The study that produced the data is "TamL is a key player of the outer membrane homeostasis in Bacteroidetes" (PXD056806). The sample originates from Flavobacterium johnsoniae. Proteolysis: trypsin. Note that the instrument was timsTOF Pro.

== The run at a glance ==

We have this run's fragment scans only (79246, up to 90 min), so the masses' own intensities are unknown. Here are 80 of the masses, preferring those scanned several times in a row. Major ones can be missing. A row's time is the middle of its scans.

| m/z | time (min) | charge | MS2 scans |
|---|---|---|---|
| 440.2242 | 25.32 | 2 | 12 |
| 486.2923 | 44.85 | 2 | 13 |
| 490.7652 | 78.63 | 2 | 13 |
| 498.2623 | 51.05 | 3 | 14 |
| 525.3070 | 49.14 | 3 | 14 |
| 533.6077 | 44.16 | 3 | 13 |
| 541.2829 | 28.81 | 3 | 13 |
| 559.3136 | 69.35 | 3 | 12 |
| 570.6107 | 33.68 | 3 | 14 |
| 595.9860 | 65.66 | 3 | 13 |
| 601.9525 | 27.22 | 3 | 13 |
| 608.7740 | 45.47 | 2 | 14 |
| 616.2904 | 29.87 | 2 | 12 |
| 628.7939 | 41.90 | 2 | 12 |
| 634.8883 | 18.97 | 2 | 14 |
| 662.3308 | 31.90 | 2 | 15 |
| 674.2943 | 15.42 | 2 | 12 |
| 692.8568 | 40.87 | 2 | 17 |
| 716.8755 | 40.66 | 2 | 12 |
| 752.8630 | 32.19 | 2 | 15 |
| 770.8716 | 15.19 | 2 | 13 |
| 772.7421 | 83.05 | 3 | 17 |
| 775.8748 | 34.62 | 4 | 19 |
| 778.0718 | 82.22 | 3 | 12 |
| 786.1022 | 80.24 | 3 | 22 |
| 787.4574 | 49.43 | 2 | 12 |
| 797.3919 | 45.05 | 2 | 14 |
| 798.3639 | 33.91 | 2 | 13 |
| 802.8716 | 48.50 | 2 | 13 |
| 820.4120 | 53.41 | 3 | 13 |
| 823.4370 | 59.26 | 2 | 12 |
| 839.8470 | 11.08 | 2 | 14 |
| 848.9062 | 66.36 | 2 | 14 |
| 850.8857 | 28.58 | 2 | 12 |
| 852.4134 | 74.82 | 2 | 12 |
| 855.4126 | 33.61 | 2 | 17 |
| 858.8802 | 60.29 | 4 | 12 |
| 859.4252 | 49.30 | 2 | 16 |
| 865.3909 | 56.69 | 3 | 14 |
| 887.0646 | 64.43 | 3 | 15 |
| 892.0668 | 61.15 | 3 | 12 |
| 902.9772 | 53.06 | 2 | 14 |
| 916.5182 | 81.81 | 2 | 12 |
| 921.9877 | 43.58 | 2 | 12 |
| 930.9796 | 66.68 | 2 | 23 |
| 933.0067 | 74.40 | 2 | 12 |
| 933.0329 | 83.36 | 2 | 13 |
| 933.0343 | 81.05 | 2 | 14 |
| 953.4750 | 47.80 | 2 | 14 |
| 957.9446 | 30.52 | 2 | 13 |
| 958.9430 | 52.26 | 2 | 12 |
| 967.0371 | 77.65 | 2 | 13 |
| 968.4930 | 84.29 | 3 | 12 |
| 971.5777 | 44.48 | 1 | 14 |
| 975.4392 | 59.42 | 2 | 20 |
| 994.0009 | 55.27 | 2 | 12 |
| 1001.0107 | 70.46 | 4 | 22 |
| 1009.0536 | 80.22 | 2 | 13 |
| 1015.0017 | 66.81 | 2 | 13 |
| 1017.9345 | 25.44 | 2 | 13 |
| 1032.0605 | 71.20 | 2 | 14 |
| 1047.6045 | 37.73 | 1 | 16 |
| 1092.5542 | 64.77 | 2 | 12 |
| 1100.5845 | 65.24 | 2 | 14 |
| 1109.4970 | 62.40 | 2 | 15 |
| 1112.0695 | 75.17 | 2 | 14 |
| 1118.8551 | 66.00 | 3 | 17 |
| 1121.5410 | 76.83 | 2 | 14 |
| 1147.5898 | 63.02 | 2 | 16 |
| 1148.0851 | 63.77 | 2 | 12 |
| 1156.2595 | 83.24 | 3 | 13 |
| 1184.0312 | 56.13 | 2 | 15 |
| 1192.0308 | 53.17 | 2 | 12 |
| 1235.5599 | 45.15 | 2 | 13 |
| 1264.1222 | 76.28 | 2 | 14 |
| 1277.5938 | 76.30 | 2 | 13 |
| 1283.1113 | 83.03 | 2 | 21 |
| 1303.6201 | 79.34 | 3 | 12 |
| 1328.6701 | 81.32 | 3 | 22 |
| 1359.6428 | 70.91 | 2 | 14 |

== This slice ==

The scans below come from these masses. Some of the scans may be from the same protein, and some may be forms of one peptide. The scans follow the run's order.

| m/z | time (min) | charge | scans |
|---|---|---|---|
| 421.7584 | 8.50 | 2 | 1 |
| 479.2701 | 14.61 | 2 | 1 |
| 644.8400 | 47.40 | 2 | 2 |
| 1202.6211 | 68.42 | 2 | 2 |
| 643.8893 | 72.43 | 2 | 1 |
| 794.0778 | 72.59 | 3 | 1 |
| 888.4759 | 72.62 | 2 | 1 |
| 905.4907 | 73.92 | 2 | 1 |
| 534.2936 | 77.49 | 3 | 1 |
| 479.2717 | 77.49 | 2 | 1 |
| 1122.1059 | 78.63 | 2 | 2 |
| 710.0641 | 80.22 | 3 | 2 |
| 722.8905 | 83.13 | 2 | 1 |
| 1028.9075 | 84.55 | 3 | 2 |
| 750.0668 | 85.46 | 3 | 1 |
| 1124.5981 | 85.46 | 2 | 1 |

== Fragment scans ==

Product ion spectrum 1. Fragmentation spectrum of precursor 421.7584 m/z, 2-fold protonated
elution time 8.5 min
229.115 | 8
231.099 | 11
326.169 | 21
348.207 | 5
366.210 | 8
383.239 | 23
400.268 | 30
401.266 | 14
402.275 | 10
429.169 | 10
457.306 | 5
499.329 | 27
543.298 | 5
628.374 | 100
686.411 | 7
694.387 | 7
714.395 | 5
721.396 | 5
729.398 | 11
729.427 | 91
Leading candidate: ITEVPKR (99%)
Source protein: RagB/SusD domain protein (Fjoh_0404, A5FMX2)
Matched peaks:
231.099: int TE
326.169: b3-H2O
383.239: y3-NH3
400.268: y3
499.329: y4
628.374: y5
729.427: y6

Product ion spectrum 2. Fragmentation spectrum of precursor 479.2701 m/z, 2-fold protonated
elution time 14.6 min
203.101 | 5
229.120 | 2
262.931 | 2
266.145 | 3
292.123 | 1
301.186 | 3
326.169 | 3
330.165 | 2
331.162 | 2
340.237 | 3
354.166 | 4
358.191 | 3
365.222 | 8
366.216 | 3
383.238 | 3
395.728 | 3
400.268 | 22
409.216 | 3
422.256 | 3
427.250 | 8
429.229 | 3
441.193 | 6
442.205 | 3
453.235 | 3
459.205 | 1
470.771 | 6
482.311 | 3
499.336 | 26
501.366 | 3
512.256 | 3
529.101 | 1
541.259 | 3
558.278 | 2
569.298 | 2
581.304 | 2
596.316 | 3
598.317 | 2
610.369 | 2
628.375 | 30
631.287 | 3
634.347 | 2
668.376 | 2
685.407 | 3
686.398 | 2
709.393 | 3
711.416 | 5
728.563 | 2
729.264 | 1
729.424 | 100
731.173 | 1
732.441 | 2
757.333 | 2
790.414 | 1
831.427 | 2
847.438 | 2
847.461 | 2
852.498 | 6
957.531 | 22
Relative to scan 1, the neutral mass is about 115.02 Da heavier. Recurring here: scan 1's y3, y4, y5 and y6.
Leading candidate: DITEVPKR (95%)
Source protein: RagB/SusD domain protein (Fjoh_0404, A5FMX2)
Matched peaks:
229.120: b2
326.169: int EVP
330.165: b3
365.222: y6^2
383.238: y3-NH3
400.268: y3
441.193: b4-H2O
459.205: b4
482.311: y4-NH3
499.336: y4
558.278: b5
610.369: y5-H2O
628.375: y5
711.416: y6-H2O
729.424: y6

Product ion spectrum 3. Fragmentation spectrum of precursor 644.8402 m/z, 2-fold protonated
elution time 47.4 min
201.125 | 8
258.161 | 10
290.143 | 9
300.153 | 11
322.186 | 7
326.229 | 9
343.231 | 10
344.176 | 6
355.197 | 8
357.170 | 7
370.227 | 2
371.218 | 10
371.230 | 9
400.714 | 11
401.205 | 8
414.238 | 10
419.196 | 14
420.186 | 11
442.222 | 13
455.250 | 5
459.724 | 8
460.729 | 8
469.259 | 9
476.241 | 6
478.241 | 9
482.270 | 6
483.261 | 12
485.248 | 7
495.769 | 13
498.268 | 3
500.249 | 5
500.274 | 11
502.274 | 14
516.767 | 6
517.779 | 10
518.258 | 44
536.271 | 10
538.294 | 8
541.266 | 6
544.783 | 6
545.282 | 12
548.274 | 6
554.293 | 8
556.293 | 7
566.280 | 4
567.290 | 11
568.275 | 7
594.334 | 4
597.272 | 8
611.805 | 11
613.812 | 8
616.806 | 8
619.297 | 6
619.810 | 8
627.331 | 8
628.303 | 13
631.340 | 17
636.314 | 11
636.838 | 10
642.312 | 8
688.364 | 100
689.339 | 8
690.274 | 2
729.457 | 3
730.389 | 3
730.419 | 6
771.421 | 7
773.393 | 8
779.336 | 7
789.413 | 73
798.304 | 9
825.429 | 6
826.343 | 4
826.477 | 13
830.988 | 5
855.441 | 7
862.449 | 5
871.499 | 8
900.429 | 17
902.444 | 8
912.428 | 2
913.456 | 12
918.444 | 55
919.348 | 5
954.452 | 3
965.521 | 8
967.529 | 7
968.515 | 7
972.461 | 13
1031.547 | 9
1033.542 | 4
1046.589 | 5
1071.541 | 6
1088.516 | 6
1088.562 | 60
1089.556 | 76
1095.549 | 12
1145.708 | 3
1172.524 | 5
Leading candidate: TVGIETGIVEDR (99%)
Source protein: Efflux transporter, RND family, MFP subunit (Fjoh_3345, A5FEL1)
Matched peaks:
201.125: b2
290.143: y2
300.153: int GIE
371.230: b4
401.205: int GIET
419.196: y3
459.724: y8^2
482.270: b5-H2O
500.249: y4-H2O
500.274: b5
518.258: y4
536.271: y10-NH3^2
544.783: y10^2
631.340: y5
688.364: y6
771.421: b8
789.413: y7
900.429: y8-H2O
918.444: y8
1031.547: y9
1071.541: y10-NH3
1088.562: y10

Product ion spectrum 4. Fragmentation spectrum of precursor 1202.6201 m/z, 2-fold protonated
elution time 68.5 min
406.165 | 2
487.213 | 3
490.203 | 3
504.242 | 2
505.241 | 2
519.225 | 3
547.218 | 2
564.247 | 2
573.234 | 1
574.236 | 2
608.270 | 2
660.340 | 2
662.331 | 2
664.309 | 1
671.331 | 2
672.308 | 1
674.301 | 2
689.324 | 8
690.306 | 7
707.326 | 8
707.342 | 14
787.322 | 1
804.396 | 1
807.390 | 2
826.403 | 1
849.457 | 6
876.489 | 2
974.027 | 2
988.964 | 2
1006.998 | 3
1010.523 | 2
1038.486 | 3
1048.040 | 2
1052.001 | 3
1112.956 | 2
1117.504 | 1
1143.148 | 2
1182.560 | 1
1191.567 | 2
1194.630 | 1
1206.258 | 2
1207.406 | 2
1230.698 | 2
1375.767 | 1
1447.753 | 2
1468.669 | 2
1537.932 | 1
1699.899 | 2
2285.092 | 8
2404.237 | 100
Leading candidate: ANGYTTVPPQNSAEVSTLIGGTVK (60%); or other (40%)
Source protein: Efflux transporter, RND family, MFP subunit (Fjoh_3345, A5FEL1), if the peptide is right
Matched peaks:
406.165: b4
490.203: b5-NH3
608.270: b6
689.324: b7-H2O
690.306: b7-NH3
707.342: b7
804.396: b8
849.457: y17^2
1375.767: y14
2404.237: p

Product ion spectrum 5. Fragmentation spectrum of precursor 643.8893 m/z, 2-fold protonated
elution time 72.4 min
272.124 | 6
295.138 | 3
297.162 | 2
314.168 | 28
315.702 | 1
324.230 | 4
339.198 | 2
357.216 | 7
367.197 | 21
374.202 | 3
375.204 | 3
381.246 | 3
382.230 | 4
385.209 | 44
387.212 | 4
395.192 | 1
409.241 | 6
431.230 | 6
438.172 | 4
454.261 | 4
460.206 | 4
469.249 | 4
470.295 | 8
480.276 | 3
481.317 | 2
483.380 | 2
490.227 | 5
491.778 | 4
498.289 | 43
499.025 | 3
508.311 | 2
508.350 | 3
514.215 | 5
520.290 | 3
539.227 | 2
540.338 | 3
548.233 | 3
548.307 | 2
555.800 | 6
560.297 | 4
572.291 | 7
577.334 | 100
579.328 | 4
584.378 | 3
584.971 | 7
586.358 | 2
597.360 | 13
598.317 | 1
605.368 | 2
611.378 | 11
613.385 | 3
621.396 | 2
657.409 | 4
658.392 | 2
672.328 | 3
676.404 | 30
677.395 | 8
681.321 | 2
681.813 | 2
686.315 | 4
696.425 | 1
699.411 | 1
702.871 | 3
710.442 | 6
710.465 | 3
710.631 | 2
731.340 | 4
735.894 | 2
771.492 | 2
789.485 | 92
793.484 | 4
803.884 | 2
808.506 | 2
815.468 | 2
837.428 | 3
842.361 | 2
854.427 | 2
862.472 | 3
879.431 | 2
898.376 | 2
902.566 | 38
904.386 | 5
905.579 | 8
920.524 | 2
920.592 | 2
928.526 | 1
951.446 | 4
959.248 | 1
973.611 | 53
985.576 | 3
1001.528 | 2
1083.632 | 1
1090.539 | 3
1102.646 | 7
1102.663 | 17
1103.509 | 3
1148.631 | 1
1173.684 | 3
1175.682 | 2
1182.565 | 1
Leading candidate: IAEAILVPIYGK (99%)
Source protein: Hypothetical lipoprotein (Fjoh_2679, A5FGG2)
Matched peaks:
272.124: int AEA
314.168: b3
367.197: y3
385.209: b4
431.230: int PIYG
470.295: a5
480.276: y4
498.289: b5
560.297: y5-NH3
577.334: y5
611.378: b6
676.404: y6
710.442: b7
789.485: y7
902.566: y8
920.592: b9
973.611: y9
1083.632: b10
1102.646: y10
1173.684: y11

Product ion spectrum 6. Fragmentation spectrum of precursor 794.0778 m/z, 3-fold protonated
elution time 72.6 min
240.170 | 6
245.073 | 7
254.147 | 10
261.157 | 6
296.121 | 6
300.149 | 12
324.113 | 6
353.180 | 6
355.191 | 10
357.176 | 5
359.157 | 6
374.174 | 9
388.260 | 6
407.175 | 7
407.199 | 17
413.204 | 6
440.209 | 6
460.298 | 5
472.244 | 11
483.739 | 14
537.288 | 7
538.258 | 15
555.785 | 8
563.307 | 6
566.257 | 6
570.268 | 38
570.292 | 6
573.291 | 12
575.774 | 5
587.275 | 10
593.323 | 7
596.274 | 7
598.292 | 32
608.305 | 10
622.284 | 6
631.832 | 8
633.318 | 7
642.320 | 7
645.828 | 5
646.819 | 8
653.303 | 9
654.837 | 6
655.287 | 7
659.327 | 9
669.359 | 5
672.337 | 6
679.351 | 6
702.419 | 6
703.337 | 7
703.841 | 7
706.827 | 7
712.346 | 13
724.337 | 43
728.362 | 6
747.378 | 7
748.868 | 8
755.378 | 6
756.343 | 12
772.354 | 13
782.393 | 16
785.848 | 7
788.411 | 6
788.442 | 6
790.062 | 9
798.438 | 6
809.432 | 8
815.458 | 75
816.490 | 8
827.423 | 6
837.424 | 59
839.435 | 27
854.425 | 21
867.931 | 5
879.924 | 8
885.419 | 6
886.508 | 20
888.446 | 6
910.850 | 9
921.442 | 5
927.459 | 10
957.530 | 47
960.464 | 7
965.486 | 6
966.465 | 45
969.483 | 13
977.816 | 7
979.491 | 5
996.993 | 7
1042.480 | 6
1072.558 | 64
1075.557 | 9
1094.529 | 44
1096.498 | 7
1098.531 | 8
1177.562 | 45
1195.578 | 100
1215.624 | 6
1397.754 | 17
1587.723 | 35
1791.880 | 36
Leading candidate: RYSYPGIEQTLN[Deamidated]AANLEAAVAK (99%)
Source protein: RagB/SusD domain protein (Fjoh_0404, A5FMX2)
Matched peaks:
357.176: int NLE
359.157: int EQT
388.260: y4
407.199: b3
472.244: int IEQT
483.739: b8^2
570.268: b4
593.323: y12^2
598.292: b10^2
645.828: b11-H2O^2
654.837: b11^2
703.337: b12-H2O^2
703.841: b12-NH3^2
712.346: b12^2
724.337: b6
788.411: p-NH3^3
798.438: y8-NH3
809.432: a7
815.458: y8
837.424: b7
886.508: y9
888.446: b16-NH3^2
957.530: y10
966.465: b8
996.993: b18^2
1072.558: y11
1094.529: b9
1177.562: b10-H2O
1195.578: b10
1397.754: y14-NH3

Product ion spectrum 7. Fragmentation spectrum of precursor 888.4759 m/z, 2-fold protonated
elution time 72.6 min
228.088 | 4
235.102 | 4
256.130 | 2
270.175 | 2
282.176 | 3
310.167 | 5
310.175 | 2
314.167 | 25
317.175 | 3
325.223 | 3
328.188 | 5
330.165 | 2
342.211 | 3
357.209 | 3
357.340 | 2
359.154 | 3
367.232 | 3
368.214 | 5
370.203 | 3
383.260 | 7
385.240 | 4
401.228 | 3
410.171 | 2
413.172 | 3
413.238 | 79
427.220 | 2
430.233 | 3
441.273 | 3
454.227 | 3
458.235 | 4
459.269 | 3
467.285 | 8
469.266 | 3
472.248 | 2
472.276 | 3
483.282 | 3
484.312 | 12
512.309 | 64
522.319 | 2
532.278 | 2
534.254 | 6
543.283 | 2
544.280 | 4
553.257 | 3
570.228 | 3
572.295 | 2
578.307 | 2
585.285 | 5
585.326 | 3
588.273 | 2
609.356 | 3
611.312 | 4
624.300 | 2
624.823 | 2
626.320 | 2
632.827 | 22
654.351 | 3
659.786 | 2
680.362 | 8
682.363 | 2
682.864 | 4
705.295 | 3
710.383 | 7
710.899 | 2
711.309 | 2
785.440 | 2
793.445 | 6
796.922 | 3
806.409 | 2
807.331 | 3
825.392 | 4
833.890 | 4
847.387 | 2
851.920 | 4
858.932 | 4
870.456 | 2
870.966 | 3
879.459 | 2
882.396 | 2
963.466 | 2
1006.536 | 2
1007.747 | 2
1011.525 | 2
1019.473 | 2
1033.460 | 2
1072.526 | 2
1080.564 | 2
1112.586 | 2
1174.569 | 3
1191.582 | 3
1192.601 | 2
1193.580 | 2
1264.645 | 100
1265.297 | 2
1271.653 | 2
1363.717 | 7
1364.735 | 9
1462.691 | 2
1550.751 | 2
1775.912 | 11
Leading candidate: AIEVVPGTTDLGFTEVK (90%)
Source protein: Efflux transporter, RND family, MFP subunit (Fjoh_3345, A5FEL1)
Matched peaks:
256.130: int PGT
310.175: int EVV-H2O
314.167: b3
328.188: int EVV
330.165: int TDL
357.209: y3-H2O
413.238: b4
441.273: int IEVV
484.312: a5
512.309: b5
585.285: int PGTTDL
609.356: b6
624.300: y12-NH3^2
632.827: y12^2
680.362: y6
682.363: y13^2
682.864: y13^2 iso1
793.445: y7
879.459: p-H2O^2
1264.645: y12
1363.717: y13

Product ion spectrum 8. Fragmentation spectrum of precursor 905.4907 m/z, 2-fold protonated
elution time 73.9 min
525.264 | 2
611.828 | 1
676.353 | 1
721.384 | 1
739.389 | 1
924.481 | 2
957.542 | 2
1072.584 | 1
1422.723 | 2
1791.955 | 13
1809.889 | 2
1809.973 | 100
Leading candidate: PGIEQTLNAANLEAAVAK (90%)
Source protein: RagB/SusD domain protein (Fjoh_0404, A5FMX2)
Matched peaks:
525.264: b5
721.384: b7-H2O
739.389: b7
924.481: b9
957.542: y10
1422.723: b14
1809.973: p

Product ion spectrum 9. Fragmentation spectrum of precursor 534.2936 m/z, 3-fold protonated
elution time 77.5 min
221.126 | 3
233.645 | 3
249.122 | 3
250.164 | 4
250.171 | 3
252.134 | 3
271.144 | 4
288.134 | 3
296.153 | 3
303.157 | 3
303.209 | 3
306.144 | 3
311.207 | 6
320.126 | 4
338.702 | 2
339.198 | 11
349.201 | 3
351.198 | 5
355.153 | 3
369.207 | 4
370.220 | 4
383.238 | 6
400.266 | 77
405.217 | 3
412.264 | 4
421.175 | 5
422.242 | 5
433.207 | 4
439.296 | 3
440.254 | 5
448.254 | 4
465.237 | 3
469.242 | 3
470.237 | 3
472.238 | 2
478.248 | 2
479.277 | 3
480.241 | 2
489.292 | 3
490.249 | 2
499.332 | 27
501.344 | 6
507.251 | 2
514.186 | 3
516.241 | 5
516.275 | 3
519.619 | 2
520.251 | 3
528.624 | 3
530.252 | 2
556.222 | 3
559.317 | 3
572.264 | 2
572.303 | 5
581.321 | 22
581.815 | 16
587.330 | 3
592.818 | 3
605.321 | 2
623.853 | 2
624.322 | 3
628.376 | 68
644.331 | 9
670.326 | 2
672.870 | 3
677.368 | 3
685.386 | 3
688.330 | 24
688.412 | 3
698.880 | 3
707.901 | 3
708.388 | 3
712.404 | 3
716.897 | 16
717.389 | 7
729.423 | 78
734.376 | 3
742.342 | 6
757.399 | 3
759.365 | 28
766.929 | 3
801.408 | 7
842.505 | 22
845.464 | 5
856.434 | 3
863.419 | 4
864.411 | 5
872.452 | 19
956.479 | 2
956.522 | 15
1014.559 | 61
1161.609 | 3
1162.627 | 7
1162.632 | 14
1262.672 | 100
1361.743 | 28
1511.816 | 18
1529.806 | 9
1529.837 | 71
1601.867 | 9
Compared with scan 2, this peptide measures about 643.33 Da heavier. The peaks in common include scan 2's y3, y4, y5 and y6. Shifted by that mass: that scan's b2 to 872.452 (b9 here).
Leading candidate: APAVTFGDITEVPKR (99%)
Source protein: RagB/SusD domain protein (Fjoh_0404, A5FMX2)
Matched peaks:
221.126: int TF-CO
249.122: int TF
250.171: y4^2
288.134: int TFG-H2O
303.209: y2
306.144: int TFG
311.207: a4
320.126: int FGD
339.198: b4
383.238: y3-NH3
400.266: y3
422.242: b5-H2O
433.207: int FGDI
440.254: b5
479.277: y8^2
499.332: y4
528.624: p-NH3^3
572.303: y10-H2O^2
581.321: y10^2
587.330: b6
628.376: y5
644.331: b7
672.870: y12-NH3^2
707.901: y13-H2O^2
708.388: y13-NH3^2
712.404: y6-NH3
716.897: y13^2
729.423: y6
759.365: b8
842.505: y7
872.452: b9
1014.559: y9
1161.609: y10
1262.672: y11
1361.743: y12
1511.816: y14-H2O
1529.837: y14

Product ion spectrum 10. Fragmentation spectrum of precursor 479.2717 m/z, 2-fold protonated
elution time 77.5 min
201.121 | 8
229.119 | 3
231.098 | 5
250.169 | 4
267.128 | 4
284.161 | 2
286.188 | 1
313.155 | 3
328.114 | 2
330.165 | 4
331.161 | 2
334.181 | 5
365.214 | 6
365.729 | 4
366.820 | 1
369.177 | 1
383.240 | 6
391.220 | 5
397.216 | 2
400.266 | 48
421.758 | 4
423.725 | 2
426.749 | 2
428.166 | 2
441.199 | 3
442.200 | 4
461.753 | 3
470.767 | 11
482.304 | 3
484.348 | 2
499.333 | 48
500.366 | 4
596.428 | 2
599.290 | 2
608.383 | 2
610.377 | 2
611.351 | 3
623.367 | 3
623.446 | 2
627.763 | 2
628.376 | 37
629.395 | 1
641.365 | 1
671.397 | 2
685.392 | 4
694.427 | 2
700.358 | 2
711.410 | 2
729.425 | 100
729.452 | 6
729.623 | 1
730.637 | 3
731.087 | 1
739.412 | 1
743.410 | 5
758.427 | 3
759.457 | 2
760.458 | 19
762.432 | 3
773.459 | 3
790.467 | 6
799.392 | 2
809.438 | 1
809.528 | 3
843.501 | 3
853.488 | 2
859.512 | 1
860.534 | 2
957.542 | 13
Same precursor as scan 2, but 63 min later. Recurring here: scan 2's b2, b3, y3, y4, y5, y6 and y6^2.
Leading candidate: DITEVPKR (99%)
Source protein: RagB/SusD domain protein (Fjoh_0404, A5FMX2)
Matched peaks:
201.121: a2
229.119: b2
231.098: int TE
250.169: y4^2
286.188: y2-NH3
330.165: b3
365.214: y6^2
383.240: y3-NH3
400.266: y3
421.758: y7^2
441.199: b4-H2O
482.304: y4-NH3
499.333: y4
611.351: y5-NH3
628.376: y5
711.410: y6-H2O
729.425: y6

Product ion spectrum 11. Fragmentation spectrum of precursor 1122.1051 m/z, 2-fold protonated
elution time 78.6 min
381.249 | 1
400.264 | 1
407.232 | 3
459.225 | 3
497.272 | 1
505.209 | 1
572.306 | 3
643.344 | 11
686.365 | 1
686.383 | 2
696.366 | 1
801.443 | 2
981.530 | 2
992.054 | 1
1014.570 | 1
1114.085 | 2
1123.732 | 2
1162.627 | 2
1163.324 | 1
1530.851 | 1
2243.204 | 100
Compared with scan 9, this peptide measures about 642.34 Da heavier. The peaks in common include that scan's y3 and y9. Shifted by that mass: scan 9's b4 to 981.530 (b10 here).
Leading candidate: DFPVLAAPAVTFGDITEVPKR (90%)
Source protein: RagB/SusD domain protein (Fjoh_0404, A5FMX2)
Matched peaks:
400.264: y3
459.225: b4
572.306: b5
643.344: b6
696.366: b7-H2O
981.530: b10
1014.570: y9
2243.204: p

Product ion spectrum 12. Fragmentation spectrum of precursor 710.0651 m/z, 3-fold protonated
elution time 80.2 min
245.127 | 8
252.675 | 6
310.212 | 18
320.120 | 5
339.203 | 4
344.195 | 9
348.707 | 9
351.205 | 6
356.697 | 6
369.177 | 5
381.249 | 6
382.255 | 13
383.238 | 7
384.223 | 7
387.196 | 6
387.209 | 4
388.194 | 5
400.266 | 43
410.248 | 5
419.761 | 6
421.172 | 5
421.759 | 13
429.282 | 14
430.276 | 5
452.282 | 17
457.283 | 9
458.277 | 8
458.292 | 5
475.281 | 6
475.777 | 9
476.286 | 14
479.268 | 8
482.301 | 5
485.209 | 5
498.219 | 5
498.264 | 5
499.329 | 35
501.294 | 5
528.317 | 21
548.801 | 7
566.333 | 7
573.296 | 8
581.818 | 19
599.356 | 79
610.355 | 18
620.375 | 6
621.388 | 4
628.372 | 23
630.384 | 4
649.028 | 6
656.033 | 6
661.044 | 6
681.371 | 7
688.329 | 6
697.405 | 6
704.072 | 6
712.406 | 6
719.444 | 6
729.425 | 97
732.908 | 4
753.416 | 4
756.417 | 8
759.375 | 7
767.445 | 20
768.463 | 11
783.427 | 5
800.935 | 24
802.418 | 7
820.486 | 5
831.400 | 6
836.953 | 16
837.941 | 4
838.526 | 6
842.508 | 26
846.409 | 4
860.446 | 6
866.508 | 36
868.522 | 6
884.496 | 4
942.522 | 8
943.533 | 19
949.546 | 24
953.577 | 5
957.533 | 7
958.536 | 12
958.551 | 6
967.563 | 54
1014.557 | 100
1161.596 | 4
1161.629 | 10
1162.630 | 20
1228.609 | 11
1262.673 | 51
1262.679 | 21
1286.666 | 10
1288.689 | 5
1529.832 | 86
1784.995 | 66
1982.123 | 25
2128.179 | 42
Relative to scan 11, this peptide measures about 115.02 Da lighter. Shared peaks include that scan's y3 and y9. Moved by the same mass: that scan's b4 to 344.195 (b3 here), b5 to 457.283 (b4 here), b6 to 528.317 (b5 here), b10 to 866.508 (b9 here).
Leading candidate: FPVLAAPAVTFGDITEVPKR (95%)
Source protein: RagB/SusD domain protein (Fjoh_0404, A5FMX2)
Matched peaks:
245.127: b2
310.212: int PVL
339.203: int APAV
344.195: b3
356.697: y6-NH3^2
381.249: int PVLA
382.255: y3-H2O
383.238: y3-NH3
400.266: y3
421.172: int TFGD
421.759: y7^2
429.282: a4
457.283: b4
479.268: y8^2
482.301: y4-NH3
499.329: y4
528.317: b5
599.356: b6
610.355: y5-H2O
628.372: y5
661.044: y19^3
681.371: y12^2
704.072: p-H2O^3
712.406: y6-NH3
729.425: y6
756.417: y14-H2O^2
767.445: b8
800.935: y15^2
842.508: y7
866.508: b9
884.496: y17-NH3^2
942.522: y18^2
949.546: b10-H2O
957.533: y8
967.563: b10
1014.557: y9
1161.629: y10
1262.673: y11
1286.666: b13
1529.832: y14
1784.995: y17
2128.179: p

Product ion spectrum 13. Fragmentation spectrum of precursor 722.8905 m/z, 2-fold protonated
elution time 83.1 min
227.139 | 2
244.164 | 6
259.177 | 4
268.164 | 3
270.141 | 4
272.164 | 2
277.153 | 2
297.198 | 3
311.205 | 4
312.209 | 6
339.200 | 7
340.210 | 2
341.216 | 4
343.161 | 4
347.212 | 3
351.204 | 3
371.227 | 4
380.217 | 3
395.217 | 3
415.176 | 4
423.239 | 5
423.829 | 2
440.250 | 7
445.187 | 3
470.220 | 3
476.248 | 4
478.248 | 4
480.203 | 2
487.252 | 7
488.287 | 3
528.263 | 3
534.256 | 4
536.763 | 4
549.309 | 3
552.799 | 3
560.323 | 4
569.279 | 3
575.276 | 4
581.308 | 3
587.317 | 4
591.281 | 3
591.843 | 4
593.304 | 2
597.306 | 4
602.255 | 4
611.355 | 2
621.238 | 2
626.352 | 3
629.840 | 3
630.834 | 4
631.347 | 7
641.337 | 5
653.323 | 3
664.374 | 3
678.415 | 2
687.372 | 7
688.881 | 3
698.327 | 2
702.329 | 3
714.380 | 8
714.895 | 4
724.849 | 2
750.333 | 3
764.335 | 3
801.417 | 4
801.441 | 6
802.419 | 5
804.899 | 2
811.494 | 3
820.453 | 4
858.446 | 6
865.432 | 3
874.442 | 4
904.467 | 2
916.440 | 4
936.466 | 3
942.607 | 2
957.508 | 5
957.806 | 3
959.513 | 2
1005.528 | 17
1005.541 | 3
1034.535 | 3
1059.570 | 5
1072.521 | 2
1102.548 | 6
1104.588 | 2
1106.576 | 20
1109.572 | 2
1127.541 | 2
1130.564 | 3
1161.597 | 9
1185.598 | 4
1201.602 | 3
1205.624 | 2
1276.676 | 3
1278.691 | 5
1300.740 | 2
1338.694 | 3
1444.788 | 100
Compared with scan 9, the neutral mass is about 156.09 Da lighter. The peaks in common include scan 9's b4, b5 and b6. Moved by the same mass: scan 9's y10 to 1005.528 (y9 here), y11 to 1106.576 (y10 here), y12 to 1205.624 (y11 here).
Leading candidate: APAVTFGDITEVPK (99%)
Source protein: RagB/SusD domain protein (Fjoh_0404, A5FMX2)
Matched peaks:
227.139: y2-NH3
244.164: y2
268.164: int PAV
311.205: a4
339.200: b4
440.250: b5
587.317: b6
629.840: y12-H2O^2
687.372: y13^2
714.380: p-NH3^2
801.441: y7
858.446: y8
1005.528: y9
1102.548: b11
1106.576: y10
1201.602: b12
1205.624: y11
1276.676: y12

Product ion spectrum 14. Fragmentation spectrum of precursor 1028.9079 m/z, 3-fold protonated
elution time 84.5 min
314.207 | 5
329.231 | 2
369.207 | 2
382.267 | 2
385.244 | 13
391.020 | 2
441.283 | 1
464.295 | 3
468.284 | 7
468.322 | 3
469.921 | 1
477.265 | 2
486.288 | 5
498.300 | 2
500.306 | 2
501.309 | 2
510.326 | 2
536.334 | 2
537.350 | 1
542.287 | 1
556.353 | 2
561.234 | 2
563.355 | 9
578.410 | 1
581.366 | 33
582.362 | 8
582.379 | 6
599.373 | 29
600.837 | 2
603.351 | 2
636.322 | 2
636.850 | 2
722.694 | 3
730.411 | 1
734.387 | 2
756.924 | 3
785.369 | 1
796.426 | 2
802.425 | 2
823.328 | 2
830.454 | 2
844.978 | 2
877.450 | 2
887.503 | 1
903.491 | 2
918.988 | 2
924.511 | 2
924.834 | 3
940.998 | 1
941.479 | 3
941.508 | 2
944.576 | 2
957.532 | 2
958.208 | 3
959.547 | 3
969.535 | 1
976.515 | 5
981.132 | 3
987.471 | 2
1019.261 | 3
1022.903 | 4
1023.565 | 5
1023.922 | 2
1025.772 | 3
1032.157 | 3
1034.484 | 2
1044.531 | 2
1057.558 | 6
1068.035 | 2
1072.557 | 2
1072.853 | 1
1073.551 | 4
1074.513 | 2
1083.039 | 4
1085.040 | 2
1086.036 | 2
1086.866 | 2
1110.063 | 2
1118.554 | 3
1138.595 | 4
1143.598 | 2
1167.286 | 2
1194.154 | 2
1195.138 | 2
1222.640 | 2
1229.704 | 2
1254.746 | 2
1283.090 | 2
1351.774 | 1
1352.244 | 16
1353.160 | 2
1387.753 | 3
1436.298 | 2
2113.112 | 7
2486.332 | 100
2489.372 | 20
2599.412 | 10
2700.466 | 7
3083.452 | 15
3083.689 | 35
Leading candidate: TLVATLPLYLNALTGNGVHLVTVNDYLAK at M+1 (60%); or other (40%)
Source protein: Protein translocase subunit SecA (secA, A5F9W6), if the peptide is right
Matched peaks:
314.207: b3
385.244: b4
468.284: b5-H2O
477.265: y4-NH3
486.288: b5
581.366: b6-H2O
599.373: b6
636.850: y11^2
1022.903: p-NH3^3
3083.689: p

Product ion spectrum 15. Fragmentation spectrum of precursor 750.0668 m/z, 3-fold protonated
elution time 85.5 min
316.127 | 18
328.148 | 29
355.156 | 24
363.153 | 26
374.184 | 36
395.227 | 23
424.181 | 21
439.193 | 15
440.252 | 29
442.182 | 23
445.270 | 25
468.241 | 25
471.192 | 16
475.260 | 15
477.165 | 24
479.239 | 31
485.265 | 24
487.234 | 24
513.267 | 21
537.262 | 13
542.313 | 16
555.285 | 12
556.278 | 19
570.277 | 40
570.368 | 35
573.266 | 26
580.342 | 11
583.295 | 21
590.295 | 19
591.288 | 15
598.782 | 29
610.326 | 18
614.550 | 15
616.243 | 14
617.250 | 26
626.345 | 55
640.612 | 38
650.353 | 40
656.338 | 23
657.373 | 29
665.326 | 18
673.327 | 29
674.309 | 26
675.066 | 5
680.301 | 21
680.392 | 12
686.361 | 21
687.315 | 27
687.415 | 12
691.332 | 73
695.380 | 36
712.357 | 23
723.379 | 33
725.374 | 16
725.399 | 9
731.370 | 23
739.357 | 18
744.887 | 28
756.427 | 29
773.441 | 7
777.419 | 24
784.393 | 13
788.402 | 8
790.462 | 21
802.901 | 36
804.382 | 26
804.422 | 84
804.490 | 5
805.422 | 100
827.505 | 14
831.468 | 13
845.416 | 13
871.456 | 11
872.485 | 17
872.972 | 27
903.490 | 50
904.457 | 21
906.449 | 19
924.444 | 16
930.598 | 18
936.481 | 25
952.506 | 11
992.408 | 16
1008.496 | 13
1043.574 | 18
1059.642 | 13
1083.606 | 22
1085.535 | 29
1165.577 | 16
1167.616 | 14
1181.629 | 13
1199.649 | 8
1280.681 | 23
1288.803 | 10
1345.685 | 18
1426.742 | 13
Leading candidate: DLGSISIGQVIDFVLTNQSNK (90%)
Source protein: Efflux transporter, RND family, MFP subunit (Fjoh_3345, A5FEL1)
Matched peaks:
355.156: b4-H2O
468.241: b5-H2O
555.285: b6-H2O
573.266: y5-NH3
583.295: y10^2
590.295: y5
673.327: y6-H2O
674.309: y6-NH3
686.361: b7
691.332: y6
725.374: b8-H2O
744.887: y13-NH3^2
804.422: y7
871.456: b9
872.972: y16-H2O^2
903.490: y8
952.506: b10-H2O
1083.606: b11
1165.577: y10
1345.685: b13
1426.742: b14-H2O

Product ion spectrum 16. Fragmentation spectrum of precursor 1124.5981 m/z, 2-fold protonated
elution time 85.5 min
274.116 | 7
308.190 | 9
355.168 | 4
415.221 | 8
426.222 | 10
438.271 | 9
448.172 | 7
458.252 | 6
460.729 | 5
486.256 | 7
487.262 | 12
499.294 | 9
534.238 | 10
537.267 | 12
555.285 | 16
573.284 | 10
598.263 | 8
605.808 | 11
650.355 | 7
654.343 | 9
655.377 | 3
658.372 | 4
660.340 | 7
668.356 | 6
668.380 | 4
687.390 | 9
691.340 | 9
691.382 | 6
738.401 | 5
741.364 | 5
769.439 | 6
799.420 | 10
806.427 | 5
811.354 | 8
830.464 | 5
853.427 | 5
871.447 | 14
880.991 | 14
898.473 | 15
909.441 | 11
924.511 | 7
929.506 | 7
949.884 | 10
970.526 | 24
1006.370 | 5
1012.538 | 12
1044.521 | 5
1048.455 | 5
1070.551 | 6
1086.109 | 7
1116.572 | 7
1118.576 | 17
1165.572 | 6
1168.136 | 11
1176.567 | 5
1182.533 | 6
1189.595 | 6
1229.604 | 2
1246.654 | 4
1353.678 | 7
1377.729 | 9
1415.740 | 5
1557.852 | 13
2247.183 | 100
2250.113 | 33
Same neutral mass as scan 15, at another charge and at about the same time. Shared peaks include that scan's b9, y6 and y10.
Leading candidate: DLGSISIGQVIDFVLTNQSNK (90%)
Source protein: Efflux transporter, RND family, MFP subunit (Fjoh_3345, A5FEL1)
Matched peaks:
355.168: b4-H2O
486.256: b5
555.285: b6-H2O
573.284: b6
668.356: b7-H2O
691.340: y6
853.427: b9-H2O
871.447: b9
929.506: y17-H2O^2
970.526: b10
1165.572: y10
1377.729: y12
1557.852: b15

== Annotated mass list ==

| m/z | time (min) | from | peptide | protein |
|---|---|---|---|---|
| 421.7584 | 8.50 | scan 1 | ITEVPKR | RagB/SusD domain protein (A5FMX2) |
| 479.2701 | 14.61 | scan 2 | DITEVPKR | RagB/SusD domain protein (A5FMX2) |
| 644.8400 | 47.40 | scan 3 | TVGIETGIVEDR | Efflux transporter, RND family, MFP subunit (A5FEL1) |
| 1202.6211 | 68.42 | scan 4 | ANGYTTVPPQNSAEVSTLIGGTVK (uncertain) | Efflux transporter, RND family, MFP subunit (A5FEL1), if the peptide is right |
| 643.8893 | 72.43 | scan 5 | IAEAILVPIYGK | Hypothetical lipoprotein (A5FGG2) |
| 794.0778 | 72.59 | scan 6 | RYSYPGIEQTLN[Deamidated]AANLEAAVAK | RagB/SusD domain protein (A5FMX2) |
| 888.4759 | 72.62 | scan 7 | AIEVVPGTTDLGFTEVK | Efflux transporter, RND family, MFP subunit (A5FEL1) |
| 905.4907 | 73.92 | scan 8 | PGIEQTLNAANLEAAVAK | RagB/SusD domain protein (A5FMX2) |
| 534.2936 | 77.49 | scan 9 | APAVTFGDITEVPKR | RagB/SusD domain protein (A5FMX2) |
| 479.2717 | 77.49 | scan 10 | DITEVPKR | RagB/SusD domain protein (A5FMX2) |
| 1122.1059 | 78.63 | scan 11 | DFPVLAAPAVTFGDITEVPKR | RagB/SusD domain protein (A5FMX2) |
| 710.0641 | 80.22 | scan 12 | FPVLAAPAVTFGDITEVPKR | RagB/SusD domain protein (A5FMX2) |
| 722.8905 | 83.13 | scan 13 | APAVTFGDITEVPK | RagB/SusD domain protein (A5FMX2) |
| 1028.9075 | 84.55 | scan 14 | TLVATLPLYLNALTGNGVHLVTVNDYLAK at M+1 (uncertain) | secA, if the peptide is right |
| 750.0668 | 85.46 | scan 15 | DLGSISIGQVIDFVLTNQSNK | Efflux transporter, RND family, MFP subunit (A5FEL1) |
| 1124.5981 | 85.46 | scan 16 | DLGSISIGQVIDFVLTNQSNK | Efflux transporter, RND family, MFP subunit (A5FEL1) |

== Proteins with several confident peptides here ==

- Scans 1, 2, 6, 8, 9, 10, 11, 12 and 13: 8 peptides of RagB/SusD domain protein (Fjoh_0404, A5FMX2). These scans cover residues 432-473 of its 488 residues.
- Scans 3, 7, 15 and 16: 3 peptides of Efflux transporter, RND family, MFP subunit (Fjoh_3345, A5FEL1). These scans cover residues 70-81, 255-275 and 374-390 of its 421 residues. Scan 4 may belong here too.